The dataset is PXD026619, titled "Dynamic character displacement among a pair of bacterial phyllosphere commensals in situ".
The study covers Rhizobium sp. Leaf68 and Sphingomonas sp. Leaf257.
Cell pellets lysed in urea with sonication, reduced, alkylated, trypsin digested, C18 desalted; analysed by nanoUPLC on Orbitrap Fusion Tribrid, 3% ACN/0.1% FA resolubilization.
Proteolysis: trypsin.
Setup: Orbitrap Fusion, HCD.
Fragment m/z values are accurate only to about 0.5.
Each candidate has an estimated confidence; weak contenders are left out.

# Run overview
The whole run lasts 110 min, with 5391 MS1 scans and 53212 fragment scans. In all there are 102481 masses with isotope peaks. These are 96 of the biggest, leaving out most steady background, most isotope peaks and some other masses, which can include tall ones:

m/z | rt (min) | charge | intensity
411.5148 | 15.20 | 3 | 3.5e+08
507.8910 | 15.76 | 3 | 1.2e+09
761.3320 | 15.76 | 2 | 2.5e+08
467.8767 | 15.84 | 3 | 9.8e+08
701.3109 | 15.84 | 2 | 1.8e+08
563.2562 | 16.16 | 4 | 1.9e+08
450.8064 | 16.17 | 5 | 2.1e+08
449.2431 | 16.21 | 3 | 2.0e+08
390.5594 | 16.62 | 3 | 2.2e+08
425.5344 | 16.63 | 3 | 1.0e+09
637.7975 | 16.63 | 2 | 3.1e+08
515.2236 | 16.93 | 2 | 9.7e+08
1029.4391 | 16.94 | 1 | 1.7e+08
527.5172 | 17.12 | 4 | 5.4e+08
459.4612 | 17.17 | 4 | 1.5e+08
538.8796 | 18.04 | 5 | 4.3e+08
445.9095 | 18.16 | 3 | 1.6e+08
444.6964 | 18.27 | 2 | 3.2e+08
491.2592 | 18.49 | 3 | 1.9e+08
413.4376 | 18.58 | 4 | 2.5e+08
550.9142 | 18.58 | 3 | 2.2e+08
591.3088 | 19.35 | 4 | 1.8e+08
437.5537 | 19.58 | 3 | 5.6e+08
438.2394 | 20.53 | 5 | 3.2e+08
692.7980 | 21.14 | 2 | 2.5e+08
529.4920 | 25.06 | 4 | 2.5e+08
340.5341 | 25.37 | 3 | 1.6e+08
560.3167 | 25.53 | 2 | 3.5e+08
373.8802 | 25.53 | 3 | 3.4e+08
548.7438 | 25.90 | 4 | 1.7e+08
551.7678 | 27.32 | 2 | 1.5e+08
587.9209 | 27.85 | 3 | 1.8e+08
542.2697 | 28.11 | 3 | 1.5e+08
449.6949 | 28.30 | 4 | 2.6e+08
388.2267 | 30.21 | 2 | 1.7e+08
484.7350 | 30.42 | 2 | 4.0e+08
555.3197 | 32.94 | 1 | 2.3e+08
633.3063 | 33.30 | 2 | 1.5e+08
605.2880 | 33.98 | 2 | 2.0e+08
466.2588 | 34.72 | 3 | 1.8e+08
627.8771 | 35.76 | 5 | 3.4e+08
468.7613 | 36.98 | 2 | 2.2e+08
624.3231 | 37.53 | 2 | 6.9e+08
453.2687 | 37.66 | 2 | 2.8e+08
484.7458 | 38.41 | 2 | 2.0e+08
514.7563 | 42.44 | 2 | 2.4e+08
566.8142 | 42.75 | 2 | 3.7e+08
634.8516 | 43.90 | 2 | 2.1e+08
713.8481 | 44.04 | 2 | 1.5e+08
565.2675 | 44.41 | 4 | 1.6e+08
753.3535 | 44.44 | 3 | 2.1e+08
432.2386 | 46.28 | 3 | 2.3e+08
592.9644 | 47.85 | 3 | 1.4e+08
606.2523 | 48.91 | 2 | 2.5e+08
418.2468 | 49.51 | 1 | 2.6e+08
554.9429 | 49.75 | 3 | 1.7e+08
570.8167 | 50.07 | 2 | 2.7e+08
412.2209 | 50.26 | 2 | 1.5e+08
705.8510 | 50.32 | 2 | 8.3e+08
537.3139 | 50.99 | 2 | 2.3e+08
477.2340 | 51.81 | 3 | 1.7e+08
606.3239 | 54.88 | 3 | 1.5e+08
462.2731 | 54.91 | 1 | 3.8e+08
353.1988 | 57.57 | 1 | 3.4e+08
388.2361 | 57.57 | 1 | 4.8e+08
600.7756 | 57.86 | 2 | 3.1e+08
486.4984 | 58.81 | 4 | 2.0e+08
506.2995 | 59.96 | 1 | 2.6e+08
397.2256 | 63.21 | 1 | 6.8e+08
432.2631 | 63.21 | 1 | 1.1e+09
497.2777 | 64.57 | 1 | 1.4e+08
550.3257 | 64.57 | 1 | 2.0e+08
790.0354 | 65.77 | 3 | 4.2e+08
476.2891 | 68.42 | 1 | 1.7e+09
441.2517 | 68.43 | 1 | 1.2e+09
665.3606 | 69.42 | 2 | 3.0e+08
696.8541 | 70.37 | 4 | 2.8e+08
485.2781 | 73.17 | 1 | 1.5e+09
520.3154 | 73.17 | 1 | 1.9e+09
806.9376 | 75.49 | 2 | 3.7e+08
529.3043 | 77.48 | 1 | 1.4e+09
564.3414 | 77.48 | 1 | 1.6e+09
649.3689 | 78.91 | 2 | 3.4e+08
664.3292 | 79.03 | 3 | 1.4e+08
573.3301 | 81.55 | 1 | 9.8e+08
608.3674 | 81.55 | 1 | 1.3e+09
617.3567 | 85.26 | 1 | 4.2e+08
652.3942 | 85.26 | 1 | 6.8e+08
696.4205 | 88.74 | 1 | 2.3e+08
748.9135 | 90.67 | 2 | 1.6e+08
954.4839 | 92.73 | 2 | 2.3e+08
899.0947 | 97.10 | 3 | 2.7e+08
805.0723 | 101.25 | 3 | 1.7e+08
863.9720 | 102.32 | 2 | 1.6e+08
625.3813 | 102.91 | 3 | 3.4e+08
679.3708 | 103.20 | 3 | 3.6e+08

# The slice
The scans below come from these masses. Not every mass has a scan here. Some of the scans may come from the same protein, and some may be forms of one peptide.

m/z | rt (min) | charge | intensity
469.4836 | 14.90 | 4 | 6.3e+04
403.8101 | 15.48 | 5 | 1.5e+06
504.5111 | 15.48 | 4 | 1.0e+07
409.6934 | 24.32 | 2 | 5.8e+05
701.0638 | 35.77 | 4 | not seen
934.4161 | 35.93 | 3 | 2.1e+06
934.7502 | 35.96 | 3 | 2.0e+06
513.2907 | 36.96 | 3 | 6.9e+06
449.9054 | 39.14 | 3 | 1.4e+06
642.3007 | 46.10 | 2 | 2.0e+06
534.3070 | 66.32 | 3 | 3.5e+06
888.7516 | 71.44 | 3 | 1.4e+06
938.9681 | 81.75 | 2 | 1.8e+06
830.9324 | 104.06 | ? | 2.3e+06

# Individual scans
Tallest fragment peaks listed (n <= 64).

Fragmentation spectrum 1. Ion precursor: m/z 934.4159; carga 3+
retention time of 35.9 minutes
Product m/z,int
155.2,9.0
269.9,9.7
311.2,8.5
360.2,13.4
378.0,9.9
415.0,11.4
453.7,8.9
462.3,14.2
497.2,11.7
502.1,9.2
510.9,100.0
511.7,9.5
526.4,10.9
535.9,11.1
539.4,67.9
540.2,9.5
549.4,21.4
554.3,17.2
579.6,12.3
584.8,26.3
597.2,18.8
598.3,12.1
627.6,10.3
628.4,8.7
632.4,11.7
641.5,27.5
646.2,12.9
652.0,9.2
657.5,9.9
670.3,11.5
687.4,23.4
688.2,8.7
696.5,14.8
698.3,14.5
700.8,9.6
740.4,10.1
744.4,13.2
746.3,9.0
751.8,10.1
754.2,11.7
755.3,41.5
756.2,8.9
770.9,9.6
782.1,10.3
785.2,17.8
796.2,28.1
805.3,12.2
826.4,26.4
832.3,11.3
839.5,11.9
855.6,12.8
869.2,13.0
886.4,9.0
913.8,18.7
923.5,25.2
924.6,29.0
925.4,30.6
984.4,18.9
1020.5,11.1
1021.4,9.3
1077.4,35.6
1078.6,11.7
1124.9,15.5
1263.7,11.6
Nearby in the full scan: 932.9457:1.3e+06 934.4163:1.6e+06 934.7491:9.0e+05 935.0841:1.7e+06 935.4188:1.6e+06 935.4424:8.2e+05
First choice: TEADHAEDDIAIEQADGPPAGGSGHGGAR - almost certain, 99%
Source protein: DEAD/DEAH box helicase (N4G62_11315, A0ABU5LRQ4, Sphingomonas sanguinis)
Fragment ions: y12++ = 510.9 | y13++ = 539.4 | y9 = 755.3 | y13 = 1077.4 | b12++ or y7 = 641.5 | y10 = 826.4 | b11++ = 584.8 | y11 = 923.5 | b10++ = 549.4 | b9 = 984.4 | y6 = 554.3 | y24++ or b23++ = 1124.9 | y16++ = 696.5 | y8 = 698.3 | y11++ = 462.3 | y4 = 360.2 | b15++ = 805.3 | y5 = 497.2 | y15++ = 632.4 | y13 M+1 = 1078.6 | y12 = 1020.5 | y9 M+1 = 756.2

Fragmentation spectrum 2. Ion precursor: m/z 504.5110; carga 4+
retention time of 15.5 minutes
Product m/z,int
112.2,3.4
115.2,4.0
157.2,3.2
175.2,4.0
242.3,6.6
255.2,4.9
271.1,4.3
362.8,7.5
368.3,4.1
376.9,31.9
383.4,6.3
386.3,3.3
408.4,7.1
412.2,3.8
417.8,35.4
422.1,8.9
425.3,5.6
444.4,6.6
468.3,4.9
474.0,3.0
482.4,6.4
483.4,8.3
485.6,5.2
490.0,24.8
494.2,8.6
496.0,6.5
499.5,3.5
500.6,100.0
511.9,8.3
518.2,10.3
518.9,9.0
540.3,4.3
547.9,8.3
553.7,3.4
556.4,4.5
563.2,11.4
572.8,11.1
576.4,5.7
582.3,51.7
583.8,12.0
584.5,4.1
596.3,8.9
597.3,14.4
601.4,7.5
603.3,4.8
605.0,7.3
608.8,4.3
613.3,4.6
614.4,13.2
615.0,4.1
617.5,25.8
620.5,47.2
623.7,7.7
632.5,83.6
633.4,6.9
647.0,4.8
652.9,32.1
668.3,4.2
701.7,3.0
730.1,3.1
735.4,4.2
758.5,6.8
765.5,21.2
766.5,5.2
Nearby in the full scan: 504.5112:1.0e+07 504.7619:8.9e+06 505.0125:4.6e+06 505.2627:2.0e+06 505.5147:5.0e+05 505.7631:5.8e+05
First choice: RGGPGGNRPMGGRPAGGPGGPR - almost certain, 99%
Source protein: DEAD/DEAH box helicase (N4G62_11315, A0ABU5LRQ4, Sphingomonas sanguinis)
Fragment ions: y14++ = 632.5 | b20+++ or y19+++ = 582.3 | y21+++ = 620.5 | b13+++ = 417.8 | b8++ = 376.9 | y11++ = 490.0 | y9 = 765.5 | y7 = 597.3 | b21+++ = 614.4 | y13++ = 583.8 | b19+++ = 563.2 | y12++ = 518.2 | y14+++ = 422.1 | b7 = 596.3 | y5 = 483.4 | b12++ = 547.9 | b6 = 482.4 | y9 M+1 = 766.5 | y6 = 540.3 | b3 = 271.1 | y8 = 668.3 | b8-NH3 = 735.4 | y1 = 175.2 | y4 = 386.3

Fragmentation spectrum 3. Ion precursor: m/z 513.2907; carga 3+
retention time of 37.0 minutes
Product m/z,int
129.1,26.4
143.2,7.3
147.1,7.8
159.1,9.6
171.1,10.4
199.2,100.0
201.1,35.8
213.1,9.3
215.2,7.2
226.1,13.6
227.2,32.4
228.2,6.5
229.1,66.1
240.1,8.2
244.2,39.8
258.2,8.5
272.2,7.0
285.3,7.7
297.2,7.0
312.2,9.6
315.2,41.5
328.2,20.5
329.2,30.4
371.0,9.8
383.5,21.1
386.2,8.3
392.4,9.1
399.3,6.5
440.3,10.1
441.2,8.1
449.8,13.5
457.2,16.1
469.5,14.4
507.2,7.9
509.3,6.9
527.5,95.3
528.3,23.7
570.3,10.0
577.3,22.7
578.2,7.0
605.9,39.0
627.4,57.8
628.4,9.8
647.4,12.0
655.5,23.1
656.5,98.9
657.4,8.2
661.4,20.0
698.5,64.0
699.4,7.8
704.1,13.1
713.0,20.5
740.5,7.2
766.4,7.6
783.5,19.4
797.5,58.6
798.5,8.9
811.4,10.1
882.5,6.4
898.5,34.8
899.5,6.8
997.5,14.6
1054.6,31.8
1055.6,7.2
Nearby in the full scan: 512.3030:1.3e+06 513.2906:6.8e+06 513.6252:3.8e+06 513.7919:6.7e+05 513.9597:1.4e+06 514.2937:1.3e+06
First choice: ILTGVGVDQKPDAPK - almost certain, 99%
Source protein: DUF1800 domain-containing protein (NS319_04390, A0A147I327, Sphingomonas sanguinis)
Fragment ions: a2 = 199.2 | y13++ = 656.5 | y5 or y10++ = 527.5 | y3 = 315.2 | y2 = 244.2 | y12++ = 605.9 | y8 = 898.5 | b2 = 227.2 | y10 = 1054.6 | y1-H2O = 129.1 | y6 = 655.5 | y11++ = 577.3 | y14++ = 713.0 | b3 = 328.2 | y7 = 783.5 | y9 = 997.5 | y2-H2O = 226.1 | y8++ = 449.8 | y14-H2O++ = 704.1 | y7++ = 392.4 | y1 = 147.1 | y7-NH3 = 766.4 | y10 M+1 = 1055.6 | y3-H2O = 297.2 | y5-H2O = 509.3 | y8 M+1 = 899.5

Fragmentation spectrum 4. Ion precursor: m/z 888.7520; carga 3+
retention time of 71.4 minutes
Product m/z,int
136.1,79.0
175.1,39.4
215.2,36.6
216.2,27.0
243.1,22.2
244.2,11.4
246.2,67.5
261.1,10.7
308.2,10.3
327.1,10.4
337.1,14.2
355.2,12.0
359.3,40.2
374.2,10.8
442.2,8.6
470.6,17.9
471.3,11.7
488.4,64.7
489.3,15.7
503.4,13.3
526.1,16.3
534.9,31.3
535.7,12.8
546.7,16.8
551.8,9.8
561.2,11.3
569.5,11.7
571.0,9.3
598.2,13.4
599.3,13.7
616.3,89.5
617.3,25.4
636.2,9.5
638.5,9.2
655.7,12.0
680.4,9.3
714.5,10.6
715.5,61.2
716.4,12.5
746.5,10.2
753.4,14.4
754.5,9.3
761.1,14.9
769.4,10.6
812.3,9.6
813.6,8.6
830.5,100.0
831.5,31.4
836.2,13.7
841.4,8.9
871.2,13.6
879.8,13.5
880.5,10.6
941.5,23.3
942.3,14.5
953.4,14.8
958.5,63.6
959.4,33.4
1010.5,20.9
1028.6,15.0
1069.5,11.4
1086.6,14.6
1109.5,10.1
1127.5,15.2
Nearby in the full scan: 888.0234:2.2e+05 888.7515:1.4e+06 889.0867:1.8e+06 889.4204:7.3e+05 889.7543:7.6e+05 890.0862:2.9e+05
First choice: EIMELHSMGVGSGYSQQDVQELAR - almost certain, 99%
Source protein: DUF1800 domain-containing protein (NS319_04390, A0A147I327, Sphingomonas sanguinis)
Fragment ions: y7 = 830.5 | y5 or b5 = 616.3 | imm. Y = 136.1 | y2 = 246.2 | y4 = 488.4 | y8 = 958.5 | y6 = 715.5 | y3 = 359.3 | y1 = 175.1 | a2 = 215.2 | y8 M+1 = 959.4 | y7 M+1 = 831.5 | y8-NH3 = 941.5 | b2 = 243.1 | b9-H2O = 1010.5 | y4 M+1 = 489.3 | b10 = 1127.5 | b9 = 1028.6 | b8-H2O = 953.4 | y9 = 1086.6 | y8-NH3 M+1 = 942.3 | b6 = 753.4 | b4 = 503.4 | y6 M+1 = 716.4 | y9-NH3 = 1069.5 | b3 = 374.2 | y14++ = 769.4 | b14++ = 746.5 | b12++ = 636.2

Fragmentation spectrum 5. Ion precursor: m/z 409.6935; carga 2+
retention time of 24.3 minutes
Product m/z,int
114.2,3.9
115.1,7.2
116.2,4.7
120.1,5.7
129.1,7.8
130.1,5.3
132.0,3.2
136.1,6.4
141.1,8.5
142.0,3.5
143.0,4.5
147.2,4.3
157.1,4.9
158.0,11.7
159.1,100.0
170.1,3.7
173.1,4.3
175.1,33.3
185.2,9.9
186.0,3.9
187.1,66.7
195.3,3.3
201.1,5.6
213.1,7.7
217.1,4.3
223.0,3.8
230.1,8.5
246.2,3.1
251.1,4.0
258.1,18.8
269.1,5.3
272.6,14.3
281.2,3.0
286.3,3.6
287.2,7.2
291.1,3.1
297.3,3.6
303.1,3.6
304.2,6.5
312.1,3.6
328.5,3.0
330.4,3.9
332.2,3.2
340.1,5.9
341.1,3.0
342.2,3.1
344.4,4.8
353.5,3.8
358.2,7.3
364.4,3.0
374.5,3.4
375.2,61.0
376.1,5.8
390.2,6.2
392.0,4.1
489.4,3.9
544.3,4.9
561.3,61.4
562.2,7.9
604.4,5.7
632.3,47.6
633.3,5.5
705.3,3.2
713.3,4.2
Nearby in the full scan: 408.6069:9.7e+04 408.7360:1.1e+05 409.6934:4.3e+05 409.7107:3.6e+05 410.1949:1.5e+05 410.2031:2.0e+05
First choice: DAAWAER - highly likely, 85%
Source protein: DUF1800 domain-containing protein (NS319_04390, A0A147I327, Sphingomonas sanguinis)
Fragment ions: b2 = 187.1 | y4 = 561.3 | y3 = 375.2 | y5 = 632.3 | y1 = 175.1 | b3 = 258.1 | y4-H2O++ or y4-NH3++ = 272.6 | y1-NH3 = 158.0 | a3 = 230.1 | y4 M+1 = 562.2 | y3-NH3 = 358.2 | y2 = 304.2 | y3 M+1 = 376.1 | y5 M+1 = 633.3 | y4-NH3 = 544.3

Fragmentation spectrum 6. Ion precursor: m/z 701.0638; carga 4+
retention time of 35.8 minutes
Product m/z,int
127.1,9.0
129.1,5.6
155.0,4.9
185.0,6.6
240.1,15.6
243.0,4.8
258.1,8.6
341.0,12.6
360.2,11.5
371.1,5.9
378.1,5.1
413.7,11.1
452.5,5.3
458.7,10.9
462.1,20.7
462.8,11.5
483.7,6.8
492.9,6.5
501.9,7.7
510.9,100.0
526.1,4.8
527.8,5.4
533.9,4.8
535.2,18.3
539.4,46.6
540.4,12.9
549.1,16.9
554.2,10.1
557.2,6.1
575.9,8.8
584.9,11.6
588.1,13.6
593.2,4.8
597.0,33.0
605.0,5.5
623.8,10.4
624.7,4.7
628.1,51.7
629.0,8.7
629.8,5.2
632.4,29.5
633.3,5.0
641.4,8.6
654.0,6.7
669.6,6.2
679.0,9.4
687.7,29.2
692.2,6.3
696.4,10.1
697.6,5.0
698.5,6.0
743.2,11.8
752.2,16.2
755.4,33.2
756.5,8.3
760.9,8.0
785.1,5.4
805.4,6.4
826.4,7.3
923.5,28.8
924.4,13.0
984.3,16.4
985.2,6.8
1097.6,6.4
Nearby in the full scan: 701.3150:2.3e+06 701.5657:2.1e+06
Same neutral mass as scan 1, at another charge and at about the same time. Recurring here: scan 1's y8, y9, y10, y11, y12++, y13++, y15++ and y16++.
First choice: TEADHAEDDIAIEQADGPPAGGSGHGGAR - almost certain, 99%
Source protein: DEAD/DEAH box helicase (N4G62_11315, A0ABU5LRQ4, Sphingomonas sanguinis)
Fragment ions: y12++ = 510.9 | y13++ = 539.4 | y9 = 755.4 | y14++ = 597.0 | y15++ = 632.4 | y11 = 923.5 | b10++ = 549.1 | b9 = 984.3 | y11 M+1 = 924.4 | b11++ = 584.9 | y4 = 360.2 | y10++ = 413.7 | y6 or b5 = 554.2 | y16++ = 696.4 | y7 = 641.4 | y9 M+1 = 756.5 | y10 = 826.4 | b9 M+1 = 985.2 | b9++ = 492.9 | b10 = 1097.6 | b15++ = 805.4 | y8 = 698.5

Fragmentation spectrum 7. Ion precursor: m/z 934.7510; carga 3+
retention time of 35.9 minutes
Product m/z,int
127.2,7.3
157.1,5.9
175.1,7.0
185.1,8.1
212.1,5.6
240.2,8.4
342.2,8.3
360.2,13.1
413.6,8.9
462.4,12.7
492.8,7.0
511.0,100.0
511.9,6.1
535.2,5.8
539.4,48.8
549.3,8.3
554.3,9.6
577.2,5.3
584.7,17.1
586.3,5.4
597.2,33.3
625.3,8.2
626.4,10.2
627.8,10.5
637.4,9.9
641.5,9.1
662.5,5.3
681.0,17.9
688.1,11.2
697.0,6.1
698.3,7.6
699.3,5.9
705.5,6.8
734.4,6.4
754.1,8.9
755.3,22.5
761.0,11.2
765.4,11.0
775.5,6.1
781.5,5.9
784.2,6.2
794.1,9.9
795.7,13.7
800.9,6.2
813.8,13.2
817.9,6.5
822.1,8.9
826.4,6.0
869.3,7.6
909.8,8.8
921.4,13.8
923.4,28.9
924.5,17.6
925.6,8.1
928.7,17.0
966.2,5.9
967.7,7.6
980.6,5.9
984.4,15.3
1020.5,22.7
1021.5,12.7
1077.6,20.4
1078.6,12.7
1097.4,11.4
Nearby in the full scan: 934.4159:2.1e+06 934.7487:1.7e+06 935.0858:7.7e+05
First choice: TEADHAEDDIAIEQADGPPAGGSGHGGAR selected as M+1 - highly likely, 95%
Source protein: DEAD/DEAH box helicase (N4G62_11315, A0ABU5LRQ4, Sphingomonas sanguinis)
Fragment ions: y12++ = 511.0 | y13++ = 539.4 | y14++ or a6 = 597.2 | y11 = 923.4 | y12 = 1020.5 | y9 = 755.3 | y13 = 1077.6 | y11 M+1 = 924.5 | b11++ = 584.7 | p-H2O+++ = 928.7 | b9 = 984.4 | y4 = 360.2 | y12 M+1 = 1021.5 | y11++ = 462.4 | y13 M+1 = 1078.6 | b10 = 1097.4 | y17++ or b14-H2O++ = 761.0 | y6 = 554.3 | b12++ or y7 = 641.5 | y20++ = 909.8 | y4-H2O = 342.2 | b10++ = 549.3 | b6 = 625.3 | y8 = 698.3 | b8 = 869.3 | b9++ = 492.8 | y1 = 175.1 | y10 = 826.4 | y1-H2O = 157.1

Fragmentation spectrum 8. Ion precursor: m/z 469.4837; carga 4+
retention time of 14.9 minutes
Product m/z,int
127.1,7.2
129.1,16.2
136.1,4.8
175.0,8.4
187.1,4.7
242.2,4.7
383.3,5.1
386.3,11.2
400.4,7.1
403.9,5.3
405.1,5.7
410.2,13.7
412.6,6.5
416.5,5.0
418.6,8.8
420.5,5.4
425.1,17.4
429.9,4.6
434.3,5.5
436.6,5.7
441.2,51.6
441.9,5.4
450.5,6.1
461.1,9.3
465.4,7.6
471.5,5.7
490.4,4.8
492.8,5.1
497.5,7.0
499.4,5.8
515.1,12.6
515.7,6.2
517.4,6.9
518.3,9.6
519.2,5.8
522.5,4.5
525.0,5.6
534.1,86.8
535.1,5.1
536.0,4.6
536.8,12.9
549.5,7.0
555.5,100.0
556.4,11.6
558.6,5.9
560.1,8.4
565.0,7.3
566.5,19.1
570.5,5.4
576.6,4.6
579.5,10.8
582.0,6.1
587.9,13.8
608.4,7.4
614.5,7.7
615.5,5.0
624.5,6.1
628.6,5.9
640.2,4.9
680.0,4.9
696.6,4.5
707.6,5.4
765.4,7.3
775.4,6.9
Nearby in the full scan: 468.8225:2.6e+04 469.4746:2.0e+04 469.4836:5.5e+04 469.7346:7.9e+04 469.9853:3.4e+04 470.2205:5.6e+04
Against scan 2, the neutral mass is about 140.11 Da lighter. Recurring here: that scan's y1, y4, y9 and y12++.
First choice: GGPGGNRPM[Oxidation]GGRPAGGPGGPR - about even, 55%
Source protein: DEAD/DEAH box helicase (N4G62_11315, A0ABU5LRQ4, Sphingomonas sanguinis), if the peptide is right
Fragment ions: y18+++ or b12++ = 555.5 | y19+++ = 587.9 | y4 = 386.3 | y12++ = 518.3 | y10++ = 461.1 | y1 = 175.0 | y9 = 765.4 | y16++ = 775.4

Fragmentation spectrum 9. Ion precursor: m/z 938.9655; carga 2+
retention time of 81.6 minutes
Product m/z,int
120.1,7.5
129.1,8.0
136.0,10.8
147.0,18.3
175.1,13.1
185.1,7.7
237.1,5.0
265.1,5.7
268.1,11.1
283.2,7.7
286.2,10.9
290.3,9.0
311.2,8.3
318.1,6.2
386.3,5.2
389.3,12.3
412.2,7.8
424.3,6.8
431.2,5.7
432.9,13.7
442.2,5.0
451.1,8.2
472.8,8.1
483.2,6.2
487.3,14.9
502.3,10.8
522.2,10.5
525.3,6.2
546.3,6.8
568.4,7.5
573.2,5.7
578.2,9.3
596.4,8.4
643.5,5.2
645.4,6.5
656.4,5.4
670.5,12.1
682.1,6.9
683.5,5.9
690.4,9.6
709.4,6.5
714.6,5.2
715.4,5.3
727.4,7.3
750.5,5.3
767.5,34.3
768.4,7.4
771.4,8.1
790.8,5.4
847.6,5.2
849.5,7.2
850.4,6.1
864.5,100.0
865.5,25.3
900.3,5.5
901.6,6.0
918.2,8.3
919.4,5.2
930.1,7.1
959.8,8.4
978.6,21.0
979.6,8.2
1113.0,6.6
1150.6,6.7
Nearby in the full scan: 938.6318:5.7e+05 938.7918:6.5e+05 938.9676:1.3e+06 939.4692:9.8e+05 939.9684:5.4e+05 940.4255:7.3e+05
First choice: LATYFMGDNPPPALVDR - almost certain, 99%
Source protein: a variant or close relative of DUF1800 domain-containing protein (NS319_04390, A0A147I327, Sphingomonas sanguinis)
Fragment ions: y8 = 864.5 | y7 = 767.5 | y8 M+1 = 865.5 | y9 = 978.6 | y8++ = 432.9 | y1 = 175.1 | y3 = 389.3 | y6 = 670.5 | b3-H2O = 268.1 | b3 = 286.2 | imm. Y = 136.0 | y4 = 502.3 | b5-H2O = 578.2 | y2 = 290.3 | b5 = 596.4 | y9 M+1 = 979.6 | b2 = 185.1 | imm. F = 120.1 | a5 = 568.4 | y7 M+1 = 768.4 | b6 = 727.4 | p-H2O++ = 930.1 | y11 = 1150.6 | b6-H2O = 709.4 | b4-H2O = 431.2 | y7-NH3 = 750.5

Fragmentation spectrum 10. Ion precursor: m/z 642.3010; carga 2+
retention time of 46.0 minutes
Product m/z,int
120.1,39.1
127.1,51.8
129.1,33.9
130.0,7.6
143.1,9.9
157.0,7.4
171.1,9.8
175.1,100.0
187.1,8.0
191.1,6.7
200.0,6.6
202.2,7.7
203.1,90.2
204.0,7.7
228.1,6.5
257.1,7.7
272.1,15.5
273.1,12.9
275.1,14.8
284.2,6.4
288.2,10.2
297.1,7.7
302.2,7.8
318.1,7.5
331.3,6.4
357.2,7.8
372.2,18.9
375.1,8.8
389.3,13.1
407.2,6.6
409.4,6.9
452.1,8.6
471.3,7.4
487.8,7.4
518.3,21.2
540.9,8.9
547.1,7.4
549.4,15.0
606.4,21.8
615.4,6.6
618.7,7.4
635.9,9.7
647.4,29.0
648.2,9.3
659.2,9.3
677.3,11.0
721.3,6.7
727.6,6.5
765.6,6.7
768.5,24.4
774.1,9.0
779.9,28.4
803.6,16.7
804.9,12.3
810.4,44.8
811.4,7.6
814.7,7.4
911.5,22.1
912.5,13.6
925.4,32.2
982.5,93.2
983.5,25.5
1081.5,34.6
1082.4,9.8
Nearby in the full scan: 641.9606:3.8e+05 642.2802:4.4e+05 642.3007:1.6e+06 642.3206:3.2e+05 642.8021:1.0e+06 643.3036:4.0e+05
First choice: AMVGDYEETIR - almost certain, 99%
Source protein: DUF1800 domain-containing protein (NS319_04390, A0A147I327, Sphingomonas sanguinis)
Fragment ions: y1 or a2 = 175.1 | y8 = 982.5 | b2 = 203.1 | y6 = 810.4 | y9 = 1081.5 | y7 = 925.4 | y5 = 647.4 | y8 M+1 = 983.5 | y4 = 518.3 | y3-NH3 = 372.2 | y3 = 389.3 | y2 = 288.2 | y9 M+1 = 1082.4 | y5 M+1 = 648.2 | b3 = 302.2 | y6 M+1 = 811.4 | y1-H2O = 157.0 | a4 = 331.3 | b3-H2O = 284.2

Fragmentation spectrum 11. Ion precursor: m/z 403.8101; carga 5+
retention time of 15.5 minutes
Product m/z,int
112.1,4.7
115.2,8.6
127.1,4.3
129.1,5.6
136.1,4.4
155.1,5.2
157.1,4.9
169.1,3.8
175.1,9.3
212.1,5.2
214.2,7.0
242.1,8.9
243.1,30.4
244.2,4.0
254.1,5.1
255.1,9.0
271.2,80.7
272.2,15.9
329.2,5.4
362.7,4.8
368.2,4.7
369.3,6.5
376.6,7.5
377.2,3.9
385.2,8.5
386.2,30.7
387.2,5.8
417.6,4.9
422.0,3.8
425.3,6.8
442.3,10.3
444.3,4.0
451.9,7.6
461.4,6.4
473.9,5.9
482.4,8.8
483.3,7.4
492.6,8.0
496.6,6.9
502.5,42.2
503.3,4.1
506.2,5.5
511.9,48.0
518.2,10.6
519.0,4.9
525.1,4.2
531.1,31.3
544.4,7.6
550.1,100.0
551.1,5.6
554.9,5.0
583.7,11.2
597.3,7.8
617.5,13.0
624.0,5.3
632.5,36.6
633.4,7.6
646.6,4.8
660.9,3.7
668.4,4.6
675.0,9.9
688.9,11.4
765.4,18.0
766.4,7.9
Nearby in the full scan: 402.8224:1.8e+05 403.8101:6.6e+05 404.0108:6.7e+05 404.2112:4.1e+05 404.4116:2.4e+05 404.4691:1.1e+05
The same neutral mass as scan 2, in a different charge state and at about the same time. The peaks in common include that scan's y1, y4, y7, y8, y9, y12++, y13++ and y14++.
First choice: RGGPGGNRPMGGRPAGGPGGPR - almost certain, 99%
Source protein: DEAD/DEAH box helicase (N4G62_11315, A0ABU5LRQ4, Sphingomonas sanguinis)
Fragment ions: y18+++ = 550.1 | b3 = 271.2 | b17+++ or y16+++ = 511.9 | y14++ = 632.5 | y17+++ = 531.1 | y4 = 386.2 | a3 = 243.1 | y9 = 765.4 | y2 = 272.2 | y13++ = 583.7 | y12++ = 518.2 | y1 = 175.1 | y2-NH3 = 255.1 | b6 = 482.4 | y9 M+1 = 766.4 | y7 = 597.3 | b2 = 214.2 | b5 = 425.3 | y4 M+1 = 387.2 | a1 = 129.1 | y3 = 329.2 | y1-H2O = 157.1 | y8 = 668.4

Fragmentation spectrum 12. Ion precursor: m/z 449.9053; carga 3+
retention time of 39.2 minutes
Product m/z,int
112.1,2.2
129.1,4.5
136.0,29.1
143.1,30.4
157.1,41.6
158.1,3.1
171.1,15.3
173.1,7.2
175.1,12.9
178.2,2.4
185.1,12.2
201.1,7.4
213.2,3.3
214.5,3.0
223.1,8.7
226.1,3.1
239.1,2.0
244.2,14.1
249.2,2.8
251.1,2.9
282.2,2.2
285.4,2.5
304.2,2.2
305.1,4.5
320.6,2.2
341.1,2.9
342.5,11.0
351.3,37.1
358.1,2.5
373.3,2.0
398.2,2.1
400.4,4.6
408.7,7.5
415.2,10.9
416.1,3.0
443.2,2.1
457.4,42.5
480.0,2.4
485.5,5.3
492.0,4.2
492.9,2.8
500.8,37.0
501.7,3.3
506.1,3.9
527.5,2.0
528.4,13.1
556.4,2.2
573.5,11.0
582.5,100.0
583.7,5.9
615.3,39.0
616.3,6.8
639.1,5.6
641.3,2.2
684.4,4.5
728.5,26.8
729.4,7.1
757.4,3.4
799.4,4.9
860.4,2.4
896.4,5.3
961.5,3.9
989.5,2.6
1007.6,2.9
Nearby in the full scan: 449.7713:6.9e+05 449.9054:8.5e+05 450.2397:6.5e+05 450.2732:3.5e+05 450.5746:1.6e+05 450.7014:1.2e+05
First choice: ALYSPDQLRER - almost certain, 99%
Source protein: DUF1800 domain-containing protein (NS319_04390, A0A147I327, Sphingomonas sanguinis)
Fragment ions: y9++ = 582.5 | y7++ = 457.4 | a2 or y1-H2O = 157.1 | y5++ = 351.3 | y8++ = 500.8 | imm. Y = 136.0 | y1 = 175.1 | b2 = 185.1 | y5-H2O++ = 342.5 | y4 = 573.5 | y6++ = 408.7 | y10++ = 639.1 | y2 = 304.2

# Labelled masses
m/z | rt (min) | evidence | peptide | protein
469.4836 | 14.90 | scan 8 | GGPGGNRPM[Oxidation]GGRPAGGPGGPR (uncertain) | DEAD/DEAH box helicase (A0ABU5LRQ4), if the peptide is right
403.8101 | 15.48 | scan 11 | RGGPGGNRPMGGRPAGGPGGPR | DEAD/DEAH box helicase (A0ABU5LRQ4)
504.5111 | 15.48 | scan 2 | RGGPGGNRPMGGRPAGGPGGPR | DEAD/DEAH box helicase (A0ABU5LRQ4)
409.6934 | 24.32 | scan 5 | DAAWAER | DUF1800 domain-containing protein (A0A147I327)
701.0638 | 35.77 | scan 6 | TEADHAEDDIAIEQADGPPAGGSGHGGAR | DEAD/DEAH box helicase (A0ABU5LRQ4)
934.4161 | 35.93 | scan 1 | TEADHAEDDIAIEQADGPPAGGSGHGGAR | DEAD/DEAH box helicase (A0ABU5LRQ4)
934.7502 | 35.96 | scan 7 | TEADHAEDDIAIEQADGPPAGGSGHGGAR selected as M+1 | DEAD/DEAH box helicase (A0ABU5LRQ4)
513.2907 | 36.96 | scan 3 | ILTGVGVDQKPDAPK | DUF1800 domain-containing protein (A0A147I327)
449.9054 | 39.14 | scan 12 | ALYSPDQLRER | DUF1800 domain-containing protein (A0A147I327)
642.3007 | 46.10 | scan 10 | AMVGDYEETIR | DUF1800 domain-containing protein (A0A147I327)
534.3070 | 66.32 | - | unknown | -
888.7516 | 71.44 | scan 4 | EIMELHSMGVGSGYSQQDVQELAR | DUF1800 domain-containing protein (A0A147I327)
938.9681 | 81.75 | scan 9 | LATYFMGDNPPPALVDR | a variant or close relative of DUF1800 domain-containing protein (A0A147I327)
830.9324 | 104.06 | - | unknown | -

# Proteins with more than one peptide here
- Scans 1, 2, 6, 7 and 11: 2 peptides of DEAD/DEAH box helicase (N4G62_11315, A0ABU5LRQ4, Sphingomonas sanguinis). These scans cover residues 513-563 of its 580 residues. Scan 8 may belong here too.
- Scans 3, 4, 5, 9, 10 and 12: 6 peptides of DUF1800 domain-containing protein (NS319_04390, A0A147I327, Sphingomonas sanguinis) or of its close relatives.